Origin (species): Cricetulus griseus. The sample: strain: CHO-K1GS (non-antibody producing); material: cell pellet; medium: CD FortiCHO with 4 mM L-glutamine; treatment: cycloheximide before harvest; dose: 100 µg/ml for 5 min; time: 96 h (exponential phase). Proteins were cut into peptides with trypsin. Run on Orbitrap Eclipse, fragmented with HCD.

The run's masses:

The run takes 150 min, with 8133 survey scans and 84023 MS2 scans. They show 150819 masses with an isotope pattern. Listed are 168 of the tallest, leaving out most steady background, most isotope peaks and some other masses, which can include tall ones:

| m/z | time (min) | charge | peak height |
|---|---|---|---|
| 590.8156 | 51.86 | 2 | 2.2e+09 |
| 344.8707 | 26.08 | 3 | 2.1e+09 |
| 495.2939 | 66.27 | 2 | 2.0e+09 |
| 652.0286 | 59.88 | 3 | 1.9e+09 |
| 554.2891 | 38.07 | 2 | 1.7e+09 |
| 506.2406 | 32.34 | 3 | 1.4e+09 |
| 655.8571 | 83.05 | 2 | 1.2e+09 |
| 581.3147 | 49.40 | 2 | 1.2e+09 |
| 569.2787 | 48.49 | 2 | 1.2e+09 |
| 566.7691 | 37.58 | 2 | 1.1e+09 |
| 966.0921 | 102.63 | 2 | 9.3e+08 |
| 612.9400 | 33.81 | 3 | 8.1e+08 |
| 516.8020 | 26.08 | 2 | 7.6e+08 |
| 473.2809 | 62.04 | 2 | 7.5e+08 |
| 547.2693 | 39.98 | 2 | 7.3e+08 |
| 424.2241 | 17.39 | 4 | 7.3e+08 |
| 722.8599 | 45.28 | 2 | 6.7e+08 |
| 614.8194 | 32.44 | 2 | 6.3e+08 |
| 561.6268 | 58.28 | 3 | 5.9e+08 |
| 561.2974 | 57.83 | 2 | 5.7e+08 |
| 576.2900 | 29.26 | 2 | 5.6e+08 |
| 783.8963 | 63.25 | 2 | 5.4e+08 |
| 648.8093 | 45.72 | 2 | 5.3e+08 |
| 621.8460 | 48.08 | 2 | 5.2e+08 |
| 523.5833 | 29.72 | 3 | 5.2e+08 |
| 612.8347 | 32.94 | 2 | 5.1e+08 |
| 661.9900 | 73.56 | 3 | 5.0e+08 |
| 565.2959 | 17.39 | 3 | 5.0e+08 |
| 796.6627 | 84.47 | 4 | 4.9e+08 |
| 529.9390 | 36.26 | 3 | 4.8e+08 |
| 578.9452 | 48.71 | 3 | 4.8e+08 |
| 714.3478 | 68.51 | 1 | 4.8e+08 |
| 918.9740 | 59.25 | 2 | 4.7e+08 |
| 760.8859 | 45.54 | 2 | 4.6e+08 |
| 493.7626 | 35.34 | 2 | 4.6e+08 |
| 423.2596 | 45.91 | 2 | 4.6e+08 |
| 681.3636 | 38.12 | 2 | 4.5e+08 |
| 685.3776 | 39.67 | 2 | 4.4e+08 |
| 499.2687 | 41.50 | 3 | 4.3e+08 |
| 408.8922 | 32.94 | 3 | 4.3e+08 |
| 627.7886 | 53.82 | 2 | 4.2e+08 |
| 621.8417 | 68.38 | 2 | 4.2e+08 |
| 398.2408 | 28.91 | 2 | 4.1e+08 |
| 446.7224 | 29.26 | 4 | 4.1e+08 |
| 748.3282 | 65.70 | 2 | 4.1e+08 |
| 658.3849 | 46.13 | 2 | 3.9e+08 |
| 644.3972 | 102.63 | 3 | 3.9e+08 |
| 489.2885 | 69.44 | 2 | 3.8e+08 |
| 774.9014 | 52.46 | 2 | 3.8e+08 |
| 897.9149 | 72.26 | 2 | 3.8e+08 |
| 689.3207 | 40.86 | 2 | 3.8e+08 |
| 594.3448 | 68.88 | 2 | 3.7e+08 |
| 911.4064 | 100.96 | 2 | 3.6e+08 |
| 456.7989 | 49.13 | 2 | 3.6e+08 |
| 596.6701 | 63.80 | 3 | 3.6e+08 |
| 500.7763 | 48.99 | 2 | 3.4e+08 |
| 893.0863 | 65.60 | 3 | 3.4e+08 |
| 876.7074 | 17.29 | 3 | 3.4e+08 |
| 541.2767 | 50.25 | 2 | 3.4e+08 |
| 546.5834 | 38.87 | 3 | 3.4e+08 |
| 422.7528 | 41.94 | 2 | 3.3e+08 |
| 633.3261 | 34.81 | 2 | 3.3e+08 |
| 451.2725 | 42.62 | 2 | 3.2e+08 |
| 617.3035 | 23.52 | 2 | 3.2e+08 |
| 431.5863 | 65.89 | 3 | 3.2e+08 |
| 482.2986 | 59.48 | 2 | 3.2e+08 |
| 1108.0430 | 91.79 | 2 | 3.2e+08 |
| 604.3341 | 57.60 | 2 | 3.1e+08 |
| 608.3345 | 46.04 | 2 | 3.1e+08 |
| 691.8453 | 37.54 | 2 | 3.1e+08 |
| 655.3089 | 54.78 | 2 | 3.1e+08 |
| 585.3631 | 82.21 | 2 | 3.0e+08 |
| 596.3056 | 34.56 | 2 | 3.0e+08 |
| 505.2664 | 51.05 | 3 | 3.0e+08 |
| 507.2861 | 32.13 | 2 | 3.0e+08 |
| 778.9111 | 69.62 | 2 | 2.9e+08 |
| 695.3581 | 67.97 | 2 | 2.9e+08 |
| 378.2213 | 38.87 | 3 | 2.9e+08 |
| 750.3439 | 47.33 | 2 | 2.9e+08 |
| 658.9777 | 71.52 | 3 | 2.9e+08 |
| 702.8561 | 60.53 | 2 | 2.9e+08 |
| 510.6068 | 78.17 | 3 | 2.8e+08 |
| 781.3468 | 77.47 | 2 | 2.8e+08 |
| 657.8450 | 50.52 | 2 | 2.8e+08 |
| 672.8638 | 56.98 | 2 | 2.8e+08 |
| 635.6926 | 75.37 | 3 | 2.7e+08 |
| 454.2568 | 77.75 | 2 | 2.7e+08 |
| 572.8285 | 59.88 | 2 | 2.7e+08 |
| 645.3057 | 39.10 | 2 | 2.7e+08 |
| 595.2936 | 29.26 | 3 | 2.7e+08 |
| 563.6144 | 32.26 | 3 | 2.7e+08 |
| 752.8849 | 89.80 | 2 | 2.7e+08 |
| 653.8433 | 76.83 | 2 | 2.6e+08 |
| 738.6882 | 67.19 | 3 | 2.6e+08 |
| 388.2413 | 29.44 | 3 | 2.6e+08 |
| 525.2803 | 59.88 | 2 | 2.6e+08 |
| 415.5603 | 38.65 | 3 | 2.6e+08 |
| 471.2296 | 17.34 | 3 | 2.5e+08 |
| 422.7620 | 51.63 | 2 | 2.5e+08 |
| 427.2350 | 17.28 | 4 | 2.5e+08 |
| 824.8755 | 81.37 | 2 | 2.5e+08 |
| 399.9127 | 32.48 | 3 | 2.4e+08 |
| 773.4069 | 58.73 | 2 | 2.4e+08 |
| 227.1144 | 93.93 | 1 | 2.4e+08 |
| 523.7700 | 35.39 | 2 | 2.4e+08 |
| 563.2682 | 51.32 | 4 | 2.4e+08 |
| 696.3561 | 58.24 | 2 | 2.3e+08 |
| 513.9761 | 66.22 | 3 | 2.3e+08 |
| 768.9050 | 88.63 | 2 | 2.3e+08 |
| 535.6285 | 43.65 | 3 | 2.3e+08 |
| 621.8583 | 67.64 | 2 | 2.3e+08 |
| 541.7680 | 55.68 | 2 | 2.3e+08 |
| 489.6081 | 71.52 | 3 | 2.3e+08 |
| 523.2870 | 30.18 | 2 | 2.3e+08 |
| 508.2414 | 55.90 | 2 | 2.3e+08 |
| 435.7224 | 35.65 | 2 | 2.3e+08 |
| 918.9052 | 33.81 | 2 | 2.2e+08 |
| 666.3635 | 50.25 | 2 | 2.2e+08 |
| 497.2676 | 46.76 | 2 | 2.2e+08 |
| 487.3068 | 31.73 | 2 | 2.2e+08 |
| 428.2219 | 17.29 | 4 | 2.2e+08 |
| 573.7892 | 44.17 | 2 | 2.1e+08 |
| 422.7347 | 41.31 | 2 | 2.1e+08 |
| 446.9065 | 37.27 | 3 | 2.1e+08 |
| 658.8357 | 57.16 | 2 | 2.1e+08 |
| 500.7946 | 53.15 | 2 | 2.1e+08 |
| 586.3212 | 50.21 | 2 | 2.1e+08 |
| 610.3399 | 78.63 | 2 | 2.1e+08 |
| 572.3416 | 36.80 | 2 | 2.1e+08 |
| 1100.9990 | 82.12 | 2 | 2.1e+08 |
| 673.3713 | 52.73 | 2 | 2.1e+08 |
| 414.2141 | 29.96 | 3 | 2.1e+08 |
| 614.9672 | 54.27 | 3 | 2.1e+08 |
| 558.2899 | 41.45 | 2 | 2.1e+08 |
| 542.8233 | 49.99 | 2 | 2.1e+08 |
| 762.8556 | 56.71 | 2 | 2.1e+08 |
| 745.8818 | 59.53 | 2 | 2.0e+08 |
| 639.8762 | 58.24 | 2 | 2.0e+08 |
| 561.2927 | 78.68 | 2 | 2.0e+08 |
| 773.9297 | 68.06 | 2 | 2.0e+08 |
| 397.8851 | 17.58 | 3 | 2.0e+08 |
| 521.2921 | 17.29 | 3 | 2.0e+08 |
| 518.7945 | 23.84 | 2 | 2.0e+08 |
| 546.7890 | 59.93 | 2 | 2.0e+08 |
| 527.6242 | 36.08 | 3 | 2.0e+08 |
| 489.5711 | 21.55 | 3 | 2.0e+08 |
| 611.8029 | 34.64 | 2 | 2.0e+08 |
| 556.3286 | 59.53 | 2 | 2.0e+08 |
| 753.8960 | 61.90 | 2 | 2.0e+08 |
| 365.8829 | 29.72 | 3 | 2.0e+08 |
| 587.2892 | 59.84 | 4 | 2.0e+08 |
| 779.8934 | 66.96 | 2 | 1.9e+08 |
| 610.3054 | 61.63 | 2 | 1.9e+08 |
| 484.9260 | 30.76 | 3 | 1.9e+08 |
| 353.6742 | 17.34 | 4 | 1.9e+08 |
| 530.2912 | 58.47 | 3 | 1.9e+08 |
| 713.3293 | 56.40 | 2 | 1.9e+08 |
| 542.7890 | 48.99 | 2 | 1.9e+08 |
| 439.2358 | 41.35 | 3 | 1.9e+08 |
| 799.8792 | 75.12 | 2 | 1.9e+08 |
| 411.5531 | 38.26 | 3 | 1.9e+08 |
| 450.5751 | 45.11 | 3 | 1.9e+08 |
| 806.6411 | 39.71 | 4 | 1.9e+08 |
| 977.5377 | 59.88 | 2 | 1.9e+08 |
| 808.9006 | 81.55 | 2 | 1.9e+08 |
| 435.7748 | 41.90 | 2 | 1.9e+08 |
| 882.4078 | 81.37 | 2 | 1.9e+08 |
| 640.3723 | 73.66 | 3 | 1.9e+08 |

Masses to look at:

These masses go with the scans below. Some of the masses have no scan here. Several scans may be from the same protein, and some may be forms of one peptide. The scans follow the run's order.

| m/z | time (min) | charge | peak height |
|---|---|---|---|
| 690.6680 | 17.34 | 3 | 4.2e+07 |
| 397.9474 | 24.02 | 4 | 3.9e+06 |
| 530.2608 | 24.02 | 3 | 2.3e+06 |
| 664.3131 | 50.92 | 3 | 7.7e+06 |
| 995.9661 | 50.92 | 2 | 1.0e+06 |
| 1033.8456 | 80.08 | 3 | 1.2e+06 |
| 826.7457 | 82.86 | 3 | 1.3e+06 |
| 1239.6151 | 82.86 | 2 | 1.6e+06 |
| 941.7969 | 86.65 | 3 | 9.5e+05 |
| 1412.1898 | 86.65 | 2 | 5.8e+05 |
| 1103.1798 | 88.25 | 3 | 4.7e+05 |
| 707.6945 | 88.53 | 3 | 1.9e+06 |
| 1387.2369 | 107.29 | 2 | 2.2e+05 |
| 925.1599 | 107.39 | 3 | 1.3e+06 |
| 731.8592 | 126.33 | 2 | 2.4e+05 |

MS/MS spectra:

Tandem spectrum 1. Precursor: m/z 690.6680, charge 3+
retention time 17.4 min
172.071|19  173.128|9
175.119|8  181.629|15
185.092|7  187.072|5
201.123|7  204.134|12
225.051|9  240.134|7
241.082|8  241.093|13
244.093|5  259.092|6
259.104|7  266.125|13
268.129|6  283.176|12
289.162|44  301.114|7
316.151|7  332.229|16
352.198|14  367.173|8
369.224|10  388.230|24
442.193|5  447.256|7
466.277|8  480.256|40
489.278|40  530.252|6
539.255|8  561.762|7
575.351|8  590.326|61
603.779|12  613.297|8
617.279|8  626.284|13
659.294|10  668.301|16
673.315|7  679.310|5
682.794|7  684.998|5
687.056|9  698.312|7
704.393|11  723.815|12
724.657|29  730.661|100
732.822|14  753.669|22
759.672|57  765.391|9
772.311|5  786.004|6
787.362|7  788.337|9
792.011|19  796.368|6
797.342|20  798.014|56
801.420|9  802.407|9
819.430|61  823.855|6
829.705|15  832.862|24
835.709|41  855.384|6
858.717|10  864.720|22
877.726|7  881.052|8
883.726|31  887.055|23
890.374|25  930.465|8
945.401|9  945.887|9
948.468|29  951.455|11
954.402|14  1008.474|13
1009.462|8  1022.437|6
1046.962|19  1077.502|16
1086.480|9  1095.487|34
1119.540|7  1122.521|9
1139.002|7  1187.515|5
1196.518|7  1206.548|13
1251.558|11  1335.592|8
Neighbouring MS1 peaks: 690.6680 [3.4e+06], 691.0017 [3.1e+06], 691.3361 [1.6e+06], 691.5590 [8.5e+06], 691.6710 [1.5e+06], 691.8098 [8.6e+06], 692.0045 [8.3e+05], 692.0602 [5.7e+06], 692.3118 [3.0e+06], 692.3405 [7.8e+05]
Marked peaks:
y6	590.33
y8	819.43
y3	289.16
b4	480.26
y5	489.28
y9	948.47
y4	388.23
b3	352.20
b12++	626.28
b10	1008.47
b12	1251.56
b9	951.46
y8-NH3	802.41
y8-H2O	801.42
b11	1122.52
b7	765.39
y1	175.12
y9-H2O	930.47
b12-H2O++	617.28
internal-THQ	367.17
b11++	561.76
y11	1119.54
internal-EGN	301.11
y16-NH3++	787.36
internal-GEG	244.09
parent-NH3+++	685.00
Putative IDs: {"ITHQPSTGEGNEQTTTVGGR": 0.99}
Source protein: Collagen alpha-1(XII) chain (H671_4g11986, A0A061I412)

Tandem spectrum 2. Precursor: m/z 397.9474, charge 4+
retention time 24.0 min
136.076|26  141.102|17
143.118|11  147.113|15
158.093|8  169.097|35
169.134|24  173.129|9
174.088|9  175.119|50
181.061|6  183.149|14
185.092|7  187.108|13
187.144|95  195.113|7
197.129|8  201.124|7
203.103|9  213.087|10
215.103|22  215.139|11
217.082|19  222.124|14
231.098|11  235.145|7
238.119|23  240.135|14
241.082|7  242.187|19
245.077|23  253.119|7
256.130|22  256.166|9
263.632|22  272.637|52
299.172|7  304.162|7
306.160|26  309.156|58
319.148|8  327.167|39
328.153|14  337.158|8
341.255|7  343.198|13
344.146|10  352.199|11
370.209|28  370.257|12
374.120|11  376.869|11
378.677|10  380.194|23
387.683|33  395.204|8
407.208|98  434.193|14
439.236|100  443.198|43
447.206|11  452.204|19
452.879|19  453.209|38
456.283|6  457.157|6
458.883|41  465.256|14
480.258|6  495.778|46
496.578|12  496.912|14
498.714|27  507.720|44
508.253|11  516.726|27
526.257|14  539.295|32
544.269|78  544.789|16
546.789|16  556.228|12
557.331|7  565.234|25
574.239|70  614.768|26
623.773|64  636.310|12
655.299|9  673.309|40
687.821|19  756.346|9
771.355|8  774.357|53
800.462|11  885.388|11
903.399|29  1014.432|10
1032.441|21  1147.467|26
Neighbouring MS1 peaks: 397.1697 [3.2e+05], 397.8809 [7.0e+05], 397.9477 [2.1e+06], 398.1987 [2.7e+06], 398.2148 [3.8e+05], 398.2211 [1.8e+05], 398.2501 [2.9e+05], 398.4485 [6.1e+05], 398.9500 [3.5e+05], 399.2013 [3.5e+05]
Marked peaks:
y3	407.21
a2	187.14
y4	544.27
y9++	574.24
y10++	623.77
y6	774.36
y4++	272.64
y1	175.12
y8-H2O++	507.72
y7-H2O++	443.20
y11+++	458.88
y5	673.31
y6++	387.68
y7	903.40
y8++	516.73
y9	1147.47
y2	306.16
y10-H2O++	614.77
y9-H2O++	565.23
internal-DE	245.08
internal-VD	215.10
y4-H2O++	263.63
y8	1032.44
y7++	452.20
internal-LK	242.19
internal-DE-CO	217.08
y11++	687.82
y5-H2O++	328.15
y4-H2O	526.26
y12+++ isotope	496.91
internal-VD-CO	187.11
internal-KVD	343.20
y12+++	496.58
internal-ET	231.10
b2	215.14
y7-H2O	885.39
internal-DEE	374.12
internal-ET-H2O	213.09
internal-VDE	344.15
y8-H2O	1014.43
y6-H2O++	378.68
y5-H2O	655.30
internal-ET-CO	203.10
y6-H2O	756.35
b2-H2O	197.13
y1-NH3	158.09
y5++	337.16
b5	557.33
internal-LKV	341.26
internal-LKVD	456.28
Putative IDs: {"TLKVDEETEHTMR": 0.99}
Source protein: Collagen alpha-1(XII) chain (H671_4g11986, A0A061I412)

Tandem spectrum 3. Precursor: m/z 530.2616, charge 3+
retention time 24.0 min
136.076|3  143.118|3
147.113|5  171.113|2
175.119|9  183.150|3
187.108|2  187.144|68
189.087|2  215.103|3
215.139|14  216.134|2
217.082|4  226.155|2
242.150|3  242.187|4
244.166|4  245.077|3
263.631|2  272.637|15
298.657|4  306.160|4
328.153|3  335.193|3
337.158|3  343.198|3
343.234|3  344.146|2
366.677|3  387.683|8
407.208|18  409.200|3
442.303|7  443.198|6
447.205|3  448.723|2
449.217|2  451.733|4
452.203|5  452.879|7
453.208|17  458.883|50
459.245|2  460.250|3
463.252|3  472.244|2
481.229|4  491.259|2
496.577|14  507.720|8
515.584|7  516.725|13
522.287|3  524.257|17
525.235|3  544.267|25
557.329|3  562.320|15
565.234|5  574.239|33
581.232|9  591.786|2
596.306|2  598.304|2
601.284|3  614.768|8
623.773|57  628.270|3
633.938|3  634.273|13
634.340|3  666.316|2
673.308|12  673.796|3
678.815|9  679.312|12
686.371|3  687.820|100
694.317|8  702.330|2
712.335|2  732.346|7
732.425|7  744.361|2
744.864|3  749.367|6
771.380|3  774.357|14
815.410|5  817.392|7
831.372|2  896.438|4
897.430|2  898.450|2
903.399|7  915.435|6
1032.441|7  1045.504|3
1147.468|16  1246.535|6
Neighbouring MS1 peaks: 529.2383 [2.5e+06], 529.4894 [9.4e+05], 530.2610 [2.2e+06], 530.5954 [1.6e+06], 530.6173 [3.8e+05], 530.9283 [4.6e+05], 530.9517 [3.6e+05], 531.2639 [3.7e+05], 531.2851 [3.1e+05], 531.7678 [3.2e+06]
Same neutral mass as scan 2, in a different charge state and at about the same time. The peaks in common include that scan's y8, y8++, y9, y9++, y10++, y11++, y11+++ and y12+++.
Marked peaks:
y11++	687.82
a2	187.14
y10++	623.77
y11+++	458.88
y9++	574.24
y4	544.27
y3	407.21
parent-H2O+++	524.26
y9	1147.47
y4++	272.64
y6	774.36
b2	215.14
y12+++	496.58
y8++	516.73
y5	673.31
y11-NH3++	679.31
y11-H2O++	678.82
y1	175.12
y6++	387.68
y10-H2O++	614.77
y8-H2O++	507.72
y7	903.40
b4	442.30
y8	1032.44
y7-H2O++	443.20
y10	1246.54
y9-H2O++	565.23
y7++	452.20
b7	815.41
y2	306.16
internal-LK	242.19
internal-DE-CO	217.08
y5++	337.16
internal-KVD	343.20
internal-VD	215.10
internal-DE	245.08
y5-H2O++	328.15
b9	1045.50
b6	686.37
b3	343.23
y12++ isotope	744.86
b5	557.33
y12++	744.36
y4-H2O++	263.63
b10++	591.79
internal-KVDE	472.24
b8-H2O	898.45
internal-VDE	344.15
internal-VD-CO	187.11
Putative IDs: {"TLKVDEETEHTMR": 0.99}
Source protein: Collagen alpha-1(XII) chain (H671_4g11986, A0A061I412)

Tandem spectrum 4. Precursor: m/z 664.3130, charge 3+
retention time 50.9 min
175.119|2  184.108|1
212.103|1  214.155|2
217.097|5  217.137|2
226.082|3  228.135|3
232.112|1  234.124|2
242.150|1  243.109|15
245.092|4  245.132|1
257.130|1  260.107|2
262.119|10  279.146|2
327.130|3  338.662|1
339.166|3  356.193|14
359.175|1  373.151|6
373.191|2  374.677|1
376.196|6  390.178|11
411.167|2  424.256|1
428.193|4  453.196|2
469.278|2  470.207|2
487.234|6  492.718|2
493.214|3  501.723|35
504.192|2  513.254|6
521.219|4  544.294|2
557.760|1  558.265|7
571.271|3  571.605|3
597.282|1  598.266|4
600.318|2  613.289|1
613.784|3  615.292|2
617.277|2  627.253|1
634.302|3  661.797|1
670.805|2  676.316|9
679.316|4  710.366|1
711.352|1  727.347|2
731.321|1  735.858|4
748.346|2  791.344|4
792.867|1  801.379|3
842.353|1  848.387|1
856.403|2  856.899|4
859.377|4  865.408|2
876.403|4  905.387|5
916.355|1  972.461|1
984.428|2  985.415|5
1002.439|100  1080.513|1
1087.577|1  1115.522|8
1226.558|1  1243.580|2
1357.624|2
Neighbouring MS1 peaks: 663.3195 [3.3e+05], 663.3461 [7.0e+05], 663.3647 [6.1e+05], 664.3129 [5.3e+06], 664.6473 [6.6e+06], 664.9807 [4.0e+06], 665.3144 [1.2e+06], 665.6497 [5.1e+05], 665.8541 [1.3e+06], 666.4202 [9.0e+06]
Marked peaks:
y8	1002.44
y8++	501.72
internal-NQ	243.11
internal-LNQ	356.19
b3	390.18
b2	262.12
y5	676.32
y9	1115.52
y9++	558.27
b3-NH3	373.15
internal-NQML	487.23
y4	513.25
y3	376.20
y7	905.39
y8-NH3	985.42
y11++	679.32
b2-NH3	245.09
b4	521.22
b7-NH3	859.38
b7	876.40
y12++	735.86
y6	791.34
y14-NH3++	856.90
y13++	801.38
b5	634.30
y10-NH3++	613.78
y8-NH3++	493.21
internal-PND	327.13
internal-LN	228.14
y11	1357.62
internal-LNQI	469.28
y8-H2O	984.43
internal-QI-CO	214.16
b4-NH3	504.19
y10	1243.58
y1	175.12
internal-QM	260.11
internal-ML-CO	217.14
a2	234.12
y14-H2O++	856.40
b5-NH3	617.28
y14++	865.41
y15+++	615.29
b6	748.35
y7++	453.20
y8-H2O++	492.72
y12-NH3++	727.35
y11-NH3++	670.81
internal-QML	373.19
y5++	338.66
internal-PN	212.10
b6-NH3	731.32
internal-QI	242.15
internal-ML	245.13
y10-H2O++	613.29
y13-NH3++	792.87
internal-MLN	359.18
b8-NH3	972.46
internal-PN-CO	184.11
y4++	257.13
internal-PNDYH	627.25
internal-QM-CO	232.11
y10-NH3	1226.56
Putative IDs: {"FNQMLNQIPNDYHSNR": 0.99}
Source protein: Collagen alpha-1(XII) chain (H671_4g11986, A0A061I412)

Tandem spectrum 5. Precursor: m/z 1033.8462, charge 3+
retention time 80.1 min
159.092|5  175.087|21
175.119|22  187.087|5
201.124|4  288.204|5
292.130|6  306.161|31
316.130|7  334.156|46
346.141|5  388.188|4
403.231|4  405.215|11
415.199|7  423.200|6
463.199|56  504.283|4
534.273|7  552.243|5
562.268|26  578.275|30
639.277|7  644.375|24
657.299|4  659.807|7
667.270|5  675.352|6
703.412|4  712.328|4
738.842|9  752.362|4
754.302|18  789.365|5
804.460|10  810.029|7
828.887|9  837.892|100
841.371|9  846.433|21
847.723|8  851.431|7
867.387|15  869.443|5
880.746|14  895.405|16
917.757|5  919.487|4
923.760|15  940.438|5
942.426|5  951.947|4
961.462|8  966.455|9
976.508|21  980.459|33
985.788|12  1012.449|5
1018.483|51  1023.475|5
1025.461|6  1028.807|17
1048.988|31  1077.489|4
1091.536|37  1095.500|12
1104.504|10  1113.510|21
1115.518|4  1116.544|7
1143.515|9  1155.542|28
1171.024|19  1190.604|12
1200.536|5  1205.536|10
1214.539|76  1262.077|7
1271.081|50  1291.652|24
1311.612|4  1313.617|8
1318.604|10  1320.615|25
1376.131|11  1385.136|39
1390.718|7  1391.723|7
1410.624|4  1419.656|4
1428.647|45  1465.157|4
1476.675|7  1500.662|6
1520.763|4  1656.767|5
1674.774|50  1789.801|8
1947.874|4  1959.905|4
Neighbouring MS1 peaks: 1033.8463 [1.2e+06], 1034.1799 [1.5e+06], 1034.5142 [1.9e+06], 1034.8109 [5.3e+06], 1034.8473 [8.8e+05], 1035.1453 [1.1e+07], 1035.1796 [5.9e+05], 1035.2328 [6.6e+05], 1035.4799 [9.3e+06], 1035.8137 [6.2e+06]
Marked peaks:
y10	1091.54
y12	1291.65
y1	175.12
y9	976.51
y11	1190.60
b3	405.22
y7	804.46
y13 isotope	1391.72
b7-H2O	851.43
y13	1390.72
b2	292.13
b7	869.44
y2	288.20
b4	504.28
b3-NH3	388.19
y6	703.41
y8	919.49
Putative IDs: {"QYLVTYTPAAGGETQEVTVDGDTTNTVLR": 0.90}
Source protein: Collagen alpha-1(XII) chain (H671_4g11986, A0A061I412)
Probable co-eluting peptide: FWEVISDEHGIDPTGTYHGDSDLQLDR (3+), giving b2 334.16, y3 403.23, b3 463.20, b4 562.27, y5 644.38, b5 675.35, y7 846.43, y8 961.46, y9 1018.48, b9 1143.52, y10 1155.54, b10 1200.54, b11 1313.62, y11 1318.60, y12 1419.66, b12 1428.65, y13 1476.68, y15 1674.77, y16 1789.80, b17 1947.87, y18 1959.91

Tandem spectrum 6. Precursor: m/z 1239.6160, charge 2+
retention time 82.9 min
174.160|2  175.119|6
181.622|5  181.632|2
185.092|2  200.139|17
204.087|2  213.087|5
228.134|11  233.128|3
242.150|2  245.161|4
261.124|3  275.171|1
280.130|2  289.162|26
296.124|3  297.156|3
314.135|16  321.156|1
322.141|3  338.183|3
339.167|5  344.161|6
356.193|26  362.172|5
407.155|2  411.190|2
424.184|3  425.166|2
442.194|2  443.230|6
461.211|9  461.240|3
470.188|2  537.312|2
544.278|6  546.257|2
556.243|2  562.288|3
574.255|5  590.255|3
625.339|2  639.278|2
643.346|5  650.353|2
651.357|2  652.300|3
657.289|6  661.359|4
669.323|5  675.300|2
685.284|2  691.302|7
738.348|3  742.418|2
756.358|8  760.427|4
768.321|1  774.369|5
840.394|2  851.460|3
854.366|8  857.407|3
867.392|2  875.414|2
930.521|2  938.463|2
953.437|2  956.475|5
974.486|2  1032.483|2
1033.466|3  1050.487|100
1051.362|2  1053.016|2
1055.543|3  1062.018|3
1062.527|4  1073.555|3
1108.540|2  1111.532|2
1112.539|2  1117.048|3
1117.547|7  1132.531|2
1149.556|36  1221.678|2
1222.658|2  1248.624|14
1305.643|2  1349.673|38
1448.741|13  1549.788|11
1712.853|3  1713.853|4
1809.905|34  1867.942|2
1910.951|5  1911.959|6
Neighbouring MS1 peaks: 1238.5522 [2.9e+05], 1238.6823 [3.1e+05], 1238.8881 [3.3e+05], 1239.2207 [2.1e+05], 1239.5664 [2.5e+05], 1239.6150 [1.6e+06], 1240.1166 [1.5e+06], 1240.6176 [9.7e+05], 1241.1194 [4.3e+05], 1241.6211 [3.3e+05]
Marked peaks:
y10	1050.49
y13	1349.67
y11	1149.56
y17	1809.91
y3	289.16
b3	356.19
a2	200.14
internal-PDT	314.14
y12	1248.62
y14	1448.74
y15	1549.79
b2	228.13
y5	461.21
y8	854.37
y7	691.30
y21-H2O++ isotope	1117.55
y18 isotope	1911.96
internal-TPY-H2O	344.16
y1	175.12
b3-NH3	339.17
internal-TPY	362.17
internal-PD	213.09
b6	669.32
y18	1910.95
internal-PDTPY	574.26
internal-PYTVTV	661.36
y20++ isotope	1062.53
y16 isotope	1713.85
internal-PYTV	461.24
internal-PYTVT	562.29
b3-H2O	338.18
internal-PDT-H2O	296.12
y10-NH3	1033.47
y16	1712.85
internal-PY	261.12
internal-PY-CO	233.13
y21-H2O++	1117.05
y20++	1062.02
y6	590.26
b6-NH3	652.30
internal-LQ	242.15
internal-PDTPYT	675.30
internal-QPDT	442.19
y20-H2O++	1053.02
y9	953.44
y11-NH3	1132.53
internal-PD-CO	185.09
y10-H2O	1032.48
internal-PDTP	411.19
Putative IDs: {"NLQPDTPYTVTVVPVYTEGDGGR": 0.99}
Source protein: Collagen alpha-1(XII) chain (H671_4g11986, A0A061I412)

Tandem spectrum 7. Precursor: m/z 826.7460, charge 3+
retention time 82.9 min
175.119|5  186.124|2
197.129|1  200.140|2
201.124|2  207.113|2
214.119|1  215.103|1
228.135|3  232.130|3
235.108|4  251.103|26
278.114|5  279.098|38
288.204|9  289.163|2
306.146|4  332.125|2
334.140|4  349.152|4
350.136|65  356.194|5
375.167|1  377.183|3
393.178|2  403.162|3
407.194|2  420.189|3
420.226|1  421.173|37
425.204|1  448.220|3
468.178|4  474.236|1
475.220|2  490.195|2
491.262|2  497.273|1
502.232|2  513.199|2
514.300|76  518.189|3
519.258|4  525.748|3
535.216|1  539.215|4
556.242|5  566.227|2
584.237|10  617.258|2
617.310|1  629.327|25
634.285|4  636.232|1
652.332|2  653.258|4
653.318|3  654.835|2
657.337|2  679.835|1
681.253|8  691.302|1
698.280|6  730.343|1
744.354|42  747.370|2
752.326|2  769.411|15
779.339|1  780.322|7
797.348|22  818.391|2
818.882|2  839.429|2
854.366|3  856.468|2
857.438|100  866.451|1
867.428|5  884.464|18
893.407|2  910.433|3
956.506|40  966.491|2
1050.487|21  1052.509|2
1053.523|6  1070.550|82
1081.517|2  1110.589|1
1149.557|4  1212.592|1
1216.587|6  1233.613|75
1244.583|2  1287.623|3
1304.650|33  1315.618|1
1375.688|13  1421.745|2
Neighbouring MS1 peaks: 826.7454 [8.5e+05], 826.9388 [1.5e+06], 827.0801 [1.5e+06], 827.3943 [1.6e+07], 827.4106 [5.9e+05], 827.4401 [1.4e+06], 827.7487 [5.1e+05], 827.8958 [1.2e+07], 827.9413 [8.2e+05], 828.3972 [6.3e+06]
The same neutral mass as scan 6, at another charge and at about the same time. Recurring here: that scan's b2, b3, y1, y3, y7, y8, y10 and y11.
Marked peaks:
y10	1050.49
y1	175.12
b3	356.19
y11	1149.56
b2	228.14
y10++	525.75
y8	854.37
y3	289.16
a2	200.14
b11-H2O	1212.59
y7	691.30
Putative IDs: {"NLQPDTPYTVTVVPVYTEGDGGR": 0.90}
Source protein: Collagen alpha-1(XII) chain (H671_4g11986, A0A061I412)
Probable co-eluting peptide: DYAAYNVLDDPELR (2+), giving b2 279.10, y2 288.20, b3 350.14, b4 421.17, y4 514.30, b5 584.24, y5 629.33, b6 698.28, y6 744.35, b7 797.35, y7 857.44, b8 910.43, y8 956.51, y9 1070.55, y10 1233.61, y11 1304.65, y12 1375.69

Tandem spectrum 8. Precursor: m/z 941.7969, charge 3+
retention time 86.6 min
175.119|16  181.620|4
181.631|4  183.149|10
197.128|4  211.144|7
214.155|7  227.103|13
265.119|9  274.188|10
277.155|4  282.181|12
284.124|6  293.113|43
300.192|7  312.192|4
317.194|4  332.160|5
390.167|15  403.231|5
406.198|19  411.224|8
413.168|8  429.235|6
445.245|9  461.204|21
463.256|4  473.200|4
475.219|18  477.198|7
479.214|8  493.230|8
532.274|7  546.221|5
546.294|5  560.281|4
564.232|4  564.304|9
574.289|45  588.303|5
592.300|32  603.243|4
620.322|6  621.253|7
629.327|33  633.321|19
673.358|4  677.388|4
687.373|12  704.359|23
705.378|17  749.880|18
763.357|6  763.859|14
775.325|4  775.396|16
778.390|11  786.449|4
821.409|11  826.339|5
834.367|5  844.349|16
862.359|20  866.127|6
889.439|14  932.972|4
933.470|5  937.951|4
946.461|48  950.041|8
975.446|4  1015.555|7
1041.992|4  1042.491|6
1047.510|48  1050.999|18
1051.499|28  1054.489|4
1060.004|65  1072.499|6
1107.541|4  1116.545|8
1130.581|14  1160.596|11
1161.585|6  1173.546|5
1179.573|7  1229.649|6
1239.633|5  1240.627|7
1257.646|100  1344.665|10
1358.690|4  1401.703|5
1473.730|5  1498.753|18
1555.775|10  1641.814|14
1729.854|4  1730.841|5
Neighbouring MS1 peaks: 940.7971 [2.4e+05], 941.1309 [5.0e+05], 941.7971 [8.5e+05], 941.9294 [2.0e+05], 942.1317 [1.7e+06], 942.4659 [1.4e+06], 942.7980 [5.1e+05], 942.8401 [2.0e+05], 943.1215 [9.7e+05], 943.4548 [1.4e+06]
Marked peaks:
y12	1257.65
y21++	1060.00
y9	946.46
y10	1047.51
b5-H2O	574.29
b2	293.11
y12++	629.33
b5	592.30
y21-NH3++	1051.50
y6	704.36
b3	406.20
y5	633.32
b4-H2O	475.22
y15	1498.75
y15++	749.88
y21-H2O++	1051.00
b6	705.38
y1	175.12
y7	775.40
internal-PEY	390.17
y8	889.44
internal-PE	227.10
b6-H2O	687.37
internal-ISV-H2O	282.18
y16++	778.39
y11	1160.60
y2	274.19
y16	1555.78
internal-IP-CO	183.15
a2	265.12
a5	564.30
y22++	1116.55
b4	493.23
internal-PEYSSG	621.25
y12-NH3	1240.63
y4	532.27
internal-IP	211.14
internal-PEYS	477.20
internal-ISV	300.19
internal-EISV	429.24
y12-H2O++	620.32
y3	403.23
y14	1401.70
y12-H2O	1239.63
internal-PEYSS	564.23
y22-H2O++	1107.54
a6	677.39
internal-PLT	312.19
y19-H2O++	937.95
y18	1729.85
Putative IDs: {"YEISVIPEYSSGPGSPLTGNAATEEVR": 0.99}
Source protein: Collagen alpha-1(XII) chain (H671_4g11986, A0A061I412)

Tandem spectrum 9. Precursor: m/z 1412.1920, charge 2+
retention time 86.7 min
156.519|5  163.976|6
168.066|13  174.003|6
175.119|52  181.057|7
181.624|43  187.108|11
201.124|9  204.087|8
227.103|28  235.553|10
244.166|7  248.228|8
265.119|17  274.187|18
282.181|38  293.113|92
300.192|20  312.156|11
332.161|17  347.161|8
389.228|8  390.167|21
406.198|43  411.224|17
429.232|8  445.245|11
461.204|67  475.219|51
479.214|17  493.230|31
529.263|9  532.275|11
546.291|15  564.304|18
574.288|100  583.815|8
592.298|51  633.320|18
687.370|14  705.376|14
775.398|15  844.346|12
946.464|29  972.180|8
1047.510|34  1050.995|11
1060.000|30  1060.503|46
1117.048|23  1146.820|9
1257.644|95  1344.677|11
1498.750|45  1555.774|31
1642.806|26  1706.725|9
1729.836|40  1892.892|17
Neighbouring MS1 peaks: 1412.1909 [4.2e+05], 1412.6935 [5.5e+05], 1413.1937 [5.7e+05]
The same neutral mass as scan 8, at another charge and at about the same time. Recurring here: scan 8's y7, y9, y10, y12, y15, y16, y18 and y21++.
Marked peaks:
b5-H2O	574.29
y12	1257.64
b2	293.11
y1	175.12
b4-H2O	475.22
b5	592.30
y21++ isotope	1060.50
y15	1498.75
b3	406.20
y18	1729.84
internal-ISV-H2O	282.18
y10	1047.51
b4	493.23
y16	1555.77
y21++	1060.00
y9	946.46
internal-PE	227.10
y17	1642.81
internal-PEY	390.17
internal-ISV	300.19
a5	564.30
y5	633.32
y2	274.19
a2	265.12
y19	1892.89
y7	775.40
b6-H2O	687.37
b6	705.38
y13	1344.68
internal-SV	187.11
y21-H2O++	1051.00
y4	532.28
internal-IS	201.12
internal-EISV	429.23
Putative IDs: {"YEISVIPEYSSGPGSPLTGNAATEEVR": 0.99}
Source protein: Collagen alpha-1(XII) chain (H671_4g11986, A0A061I412)

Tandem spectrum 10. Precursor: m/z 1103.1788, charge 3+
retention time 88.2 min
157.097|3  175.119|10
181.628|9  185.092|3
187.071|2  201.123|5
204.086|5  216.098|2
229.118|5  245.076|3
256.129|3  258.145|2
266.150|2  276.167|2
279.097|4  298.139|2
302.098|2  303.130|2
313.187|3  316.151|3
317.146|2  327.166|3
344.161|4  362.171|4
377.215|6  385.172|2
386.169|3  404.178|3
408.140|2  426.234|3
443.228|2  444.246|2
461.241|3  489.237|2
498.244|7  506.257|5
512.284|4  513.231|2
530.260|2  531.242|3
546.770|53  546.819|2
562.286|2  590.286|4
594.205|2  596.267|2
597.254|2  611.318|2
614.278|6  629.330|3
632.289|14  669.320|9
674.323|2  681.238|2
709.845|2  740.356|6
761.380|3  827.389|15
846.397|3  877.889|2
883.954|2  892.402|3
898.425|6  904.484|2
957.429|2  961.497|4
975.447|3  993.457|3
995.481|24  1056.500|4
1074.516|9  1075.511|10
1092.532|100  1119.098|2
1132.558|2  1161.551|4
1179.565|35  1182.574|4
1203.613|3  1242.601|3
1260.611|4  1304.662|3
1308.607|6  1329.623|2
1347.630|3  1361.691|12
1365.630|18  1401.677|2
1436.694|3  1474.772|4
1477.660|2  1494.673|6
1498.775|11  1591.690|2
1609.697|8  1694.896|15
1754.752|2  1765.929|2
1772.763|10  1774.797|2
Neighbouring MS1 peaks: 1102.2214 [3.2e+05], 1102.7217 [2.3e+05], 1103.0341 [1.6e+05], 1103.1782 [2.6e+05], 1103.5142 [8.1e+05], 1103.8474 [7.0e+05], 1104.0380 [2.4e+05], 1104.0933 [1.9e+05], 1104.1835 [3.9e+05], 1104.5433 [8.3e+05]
Marked peaks:
b10	1092.53
y10++	546.77
b11	1179.57
y9	995.48
y7	827.39
b6	632.29
b10-H2O isotope	1075.51
y1	175.12
y16	1772.76
b10-H2O	1074.52
y5	669.32
y15	1609.70
y9++	498.24
y12	1308.61
b6-H2O	614.28
y6	740.36
y14	1494.67
y8	898.43
y3	377.22
a2	201.12
y4	506.26
b2	229.12
b11-H2O	1161.55
internal-YD	279.10
y6-NH3++	362.17
b12-H2O	1260.61
y11++	590.29
internal-PYTV	461.24
internal-SP-CO	157.10
internal-QTP	327.17
b8	892.40
internal-PAS	256.13
b14	1436.69
b9	993.46
b9-H2O	975.45
internal-SSQT	404.18
b5	531.24
internal-DE	245.08
b3	316.15
internal-SP	185.09
internal-SQ	216.10
y2	276.17
y25-H2O++	1329.62
internal-YDE	408.14
y15-H2O	1591.69
internal-PPA	266.15
b4-H2O	385.17
internal-SQT	317.15
internal-SSQ	303.13
b3-H2O	298.14
y16-H2O	1754.75
internal-VSA	258.15
b5-H2O	513.23
internal-DEG	302.10
internal-EG	187.07
Putative IDs: {"DLSSQTPYTVSVSAVYDEGESPPASAYETTR": 0.99}
Source protein: Collagen alpha-1(XII) chain (H671_4g11986, A0A061I412)
Probable co-eluting peptide: LAQQAPVPAVVSIDEVDLEGR (2+), giving b3 313.19, b5 512.28, y14 1498.78, y16 1694.90, y17 1765.93

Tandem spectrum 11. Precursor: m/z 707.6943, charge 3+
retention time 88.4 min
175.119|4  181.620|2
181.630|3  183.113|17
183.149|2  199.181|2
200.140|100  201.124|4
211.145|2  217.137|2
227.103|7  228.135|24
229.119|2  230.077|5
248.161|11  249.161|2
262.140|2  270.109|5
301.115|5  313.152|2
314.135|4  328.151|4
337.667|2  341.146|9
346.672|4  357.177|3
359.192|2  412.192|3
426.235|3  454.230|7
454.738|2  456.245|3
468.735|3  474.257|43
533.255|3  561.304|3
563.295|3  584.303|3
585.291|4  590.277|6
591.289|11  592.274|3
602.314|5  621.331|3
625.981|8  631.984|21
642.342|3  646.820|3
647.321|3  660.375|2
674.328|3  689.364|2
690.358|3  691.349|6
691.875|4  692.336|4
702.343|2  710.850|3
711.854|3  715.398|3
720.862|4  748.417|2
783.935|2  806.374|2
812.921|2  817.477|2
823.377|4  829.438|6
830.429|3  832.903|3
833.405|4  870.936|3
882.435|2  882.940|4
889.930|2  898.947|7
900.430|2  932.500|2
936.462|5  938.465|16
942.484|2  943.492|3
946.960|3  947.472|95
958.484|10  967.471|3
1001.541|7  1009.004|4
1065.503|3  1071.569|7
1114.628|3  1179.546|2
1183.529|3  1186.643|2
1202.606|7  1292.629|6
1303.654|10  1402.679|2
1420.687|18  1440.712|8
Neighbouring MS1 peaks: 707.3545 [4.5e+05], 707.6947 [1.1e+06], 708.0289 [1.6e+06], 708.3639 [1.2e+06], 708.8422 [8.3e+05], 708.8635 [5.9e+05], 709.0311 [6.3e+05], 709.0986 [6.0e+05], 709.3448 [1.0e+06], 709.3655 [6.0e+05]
Marked peaks:
a2	200.14
y17++	947.47
y4	474.26
b2	228.14
y17+++	631.98
y17-H2O++	938.47
y2	248.16
internal-PGDAIH	591.29
y11	1303.65
y8	958.48
internal-PGDA	341.15
y12	1440.71
internal-PGDAI	454.23
y16++	898.95
internal-PE	227.10
y9	1071.57
y10	1202.61
y7	829.44
b12	1292.63
internal-PGD	270.11
y5	602.31
y5-NH3	585.29
y12++	720.86
internal-PET	328.15
b12++ isotope	647.32
b12++	646.82
y6	715.40
y4-H2O	456.25
internal-IEN	357.18
y5-H2O	584.30
y12-H2O++	711.85
y14++	812.92
y4-NH3++	229.12
internal-LP	211.15
y3-H2O	359.19
internal-LP-CO	183.15
Putative IDs: {"NLPGDAIHTMIENLQPETK": 0.99}
Source protein: Collagen alpha-1(XII) chain (H671_4g11986, A0A061I412)

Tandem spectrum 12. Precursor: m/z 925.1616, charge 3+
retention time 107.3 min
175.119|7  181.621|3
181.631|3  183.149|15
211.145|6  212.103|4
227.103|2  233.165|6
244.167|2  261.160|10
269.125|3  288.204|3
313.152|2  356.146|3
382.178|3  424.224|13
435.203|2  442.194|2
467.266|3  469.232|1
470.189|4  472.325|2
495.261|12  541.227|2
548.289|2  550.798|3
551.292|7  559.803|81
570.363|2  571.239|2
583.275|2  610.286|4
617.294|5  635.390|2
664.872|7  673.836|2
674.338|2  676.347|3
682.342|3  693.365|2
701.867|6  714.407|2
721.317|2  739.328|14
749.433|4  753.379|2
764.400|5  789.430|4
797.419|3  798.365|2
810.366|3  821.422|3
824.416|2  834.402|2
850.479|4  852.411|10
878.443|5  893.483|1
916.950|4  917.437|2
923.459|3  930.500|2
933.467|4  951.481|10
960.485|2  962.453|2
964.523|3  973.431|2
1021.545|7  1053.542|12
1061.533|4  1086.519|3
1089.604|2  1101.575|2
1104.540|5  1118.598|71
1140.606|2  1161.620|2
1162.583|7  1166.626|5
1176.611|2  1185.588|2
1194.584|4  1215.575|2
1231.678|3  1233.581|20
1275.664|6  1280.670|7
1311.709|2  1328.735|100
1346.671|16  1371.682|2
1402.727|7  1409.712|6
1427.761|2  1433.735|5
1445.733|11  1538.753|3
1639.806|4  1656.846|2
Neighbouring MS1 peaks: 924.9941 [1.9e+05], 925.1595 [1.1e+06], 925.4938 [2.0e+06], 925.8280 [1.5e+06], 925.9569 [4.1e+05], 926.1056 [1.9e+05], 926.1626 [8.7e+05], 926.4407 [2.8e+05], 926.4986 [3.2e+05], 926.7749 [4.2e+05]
Marked peaks:
y12	1328.74
y10++	559.80
y10	1118.60
b12	1233.58
b13	1346.67
internal-PI-CO	183.15
b3	424.22
b4	495.26
b14	1445.73
b2	261.16
y12++	664.87
y10-NH3++	551.29
y9	1021.55
y1	175.12
internal-PI	211.15
a2	233.17
b7	764.40
b9	878.44
y23-H2O++	1166.63
b11	1104.54
y7	850.48
internal-GGP	212.10
y6	749.43
y11	1231.68
y8	964.52
internal-PEE	356.15
internal-PGN	269.13
a4	467.27
y10-H2O++	550.80
b8	821.42
internal-FYA	382.18
b11-H2O	1086.52
y2	288.20
b12-H2O	1215.58
y4	472.33
y12-NH3	1311.71
y10-NH3	1101.58
y5	635.39
internal-PE	227.10
b6	693.37
y13++	714.41
internal-PEEL	469.23
Putative IDs: {"LFYAPTAGGPEELVPIPGNTNYAILR": 0.99}
Source protein: Collagen alpha-1(XII) chain (H671_4g11986, A0A061I412)
Probable co-eluting peptide: SGLC(+57.02)SALTTYFFGADLK (2+), giving y7 797.42, y8 960.49, y9 1061.53, y10 1162.58, y11 1275.66, y13 1433.74

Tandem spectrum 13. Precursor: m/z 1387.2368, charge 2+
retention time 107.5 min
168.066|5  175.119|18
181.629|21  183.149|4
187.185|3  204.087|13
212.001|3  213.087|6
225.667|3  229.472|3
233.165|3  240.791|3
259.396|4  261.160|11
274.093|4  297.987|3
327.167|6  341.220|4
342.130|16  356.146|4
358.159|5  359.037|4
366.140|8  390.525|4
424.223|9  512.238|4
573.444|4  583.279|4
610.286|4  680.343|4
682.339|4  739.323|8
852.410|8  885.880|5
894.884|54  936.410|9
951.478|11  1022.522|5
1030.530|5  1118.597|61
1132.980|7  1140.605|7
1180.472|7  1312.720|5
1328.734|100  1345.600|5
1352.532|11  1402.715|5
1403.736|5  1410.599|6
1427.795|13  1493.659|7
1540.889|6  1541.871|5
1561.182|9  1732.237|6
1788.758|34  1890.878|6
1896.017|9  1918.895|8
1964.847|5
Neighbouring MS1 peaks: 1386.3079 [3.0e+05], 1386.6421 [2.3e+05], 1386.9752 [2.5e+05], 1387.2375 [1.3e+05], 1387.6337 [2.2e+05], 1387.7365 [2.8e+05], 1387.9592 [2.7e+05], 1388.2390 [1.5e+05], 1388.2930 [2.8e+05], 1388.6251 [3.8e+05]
Same neutral mass as scan 12, in a different charge state and at about the same time. Recurring here: that scan's b2, b3, y1, y10 and y12.
Marked peaks:
y12	1328.73
y10	1118.60
y1	175.12
y13	1427.80
b2	261.16
b3	424.22
y17	1896.02
internal-PTAG	327.17
y14	1540.89
internal-PEE	356.15
a2	233.17
Putative IDs: {"LFYAPTAGGPEELVPIPGNTNYAILR": 0.90}
Source protein: Collagen alpha-1(XII) chain (H671_4g11986, A0A061I412)

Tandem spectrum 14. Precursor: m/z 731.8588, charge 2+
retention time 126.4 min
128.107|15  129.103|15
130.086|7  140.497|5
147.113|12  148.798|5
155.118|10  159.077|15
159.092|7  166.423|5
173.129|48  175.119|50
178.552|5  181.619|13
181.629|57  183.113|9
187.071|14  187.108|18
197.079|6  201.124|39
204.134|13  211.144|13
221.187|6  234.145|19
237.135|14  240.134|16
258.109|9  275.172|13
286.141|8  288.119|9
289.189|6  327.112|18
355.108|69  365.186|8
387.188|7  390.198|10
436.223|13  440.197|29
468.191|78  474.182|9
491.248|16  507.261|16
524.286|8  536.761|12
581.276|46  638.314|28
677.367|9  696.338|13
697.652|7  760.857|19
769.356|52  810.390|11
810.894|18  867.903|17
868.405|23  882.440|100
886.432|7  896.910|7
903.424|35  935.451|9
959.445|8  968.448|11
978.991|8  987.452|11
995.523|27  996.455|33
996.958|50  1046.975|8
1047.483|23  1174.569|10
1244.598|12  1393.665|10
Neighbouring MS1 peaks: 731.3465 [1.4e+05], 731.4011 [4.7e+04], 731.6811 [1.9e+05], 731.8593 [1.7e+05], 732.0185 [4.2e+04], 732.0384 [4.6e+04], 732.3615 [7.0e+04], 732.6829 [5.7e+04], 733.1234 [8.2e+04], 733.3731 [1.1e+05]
Marked peaks: none
Putative IDs: no peptide assigned

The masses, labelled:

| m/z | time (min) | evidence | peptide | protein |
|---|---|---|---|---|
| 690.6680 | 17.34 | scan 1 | ITHQPSTGEGNEQTTTVGGR | Collagen alpha-1(XII) chain (A0A061I412) |
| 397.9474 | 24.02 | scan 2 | TLKVDEETEHTMR | Collagen alpha-1(XII) chain (A0A061I412) |
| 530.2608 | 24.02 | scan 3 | TLKVDEETEHTMR | Collagen alpha-1(XII) chain (A0A061I412) |
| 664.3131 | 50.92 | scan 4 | FNQMLNQIPNDYHSNR | Collagen alpha-1(XII) chain (A0A061I412) |
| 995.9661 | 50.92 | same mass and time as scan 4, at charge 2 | FNQMLNQIPNDYHSNR | Collagen alpha-1(XII) chain (A0A061I412) |
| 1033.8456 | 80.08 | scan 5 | QYLVTYTPAAGGETQEVTVDGDTTNTVLR | Collagen alpha-1(XII) chain (A0A061I412) |
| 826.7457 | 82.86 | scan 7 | NLQPDTPYTVTVVPVYTEGDGGR | Collagen alpha-1(XII) chain (A0A061I412) |
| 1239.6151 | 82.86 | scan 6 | NLQPDTPYTVTVVPVYTEGDGGR | Collagen alpha-1(XII) chain (A0A061I412) |
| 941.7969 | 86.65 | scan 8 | YEISVIPEYSSGPGSPLTGNAATEEVR | Collagen alpha-1(XII) chain (A0A061I412) |
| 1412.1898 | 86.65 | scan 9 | YEISVIPEYSSGPGSPLTGNAATEEVR | Collagen alpha-1(XII) chain (A0A061I412) |
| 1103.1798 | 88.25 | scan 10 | DLSSQTPYTVSVSAVYDEGESPPASAYETTR | Collagen alpha-1(XII) chain (A0A061I412) |
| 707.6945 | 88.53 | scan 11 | NLPGDAIHTMIENLQPETK | Collagen alpha-1(XII) chain (A0A061I412) |
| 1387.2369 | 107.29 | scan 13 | LFYAPTAGGPEELVPIPGNTNYAILR | Collagen alpha-1(XII) chain (A0A061I412) |
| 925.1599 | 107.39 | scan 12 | LFYAPTAGGPEELVPIPGNTNYAILR | Collagen alpha-1(XII) chain (A0A061I412) |
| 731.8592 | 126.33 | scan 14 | no label | - |

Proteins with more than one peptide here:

- Scans 1, 2, 3, 4, 5, 6, 7, 8, 9, 10, 11, 12 and 13: 9 peptides of Collagen alpha-1(XII) chain (H671_4g11986, A0A061I412). These scans cover residues 788-814, 843-871, 952-970, 1001-1013, 1704-1734, 1868-1887, 1959-2007 and 3006-3021 of its 3201 residues.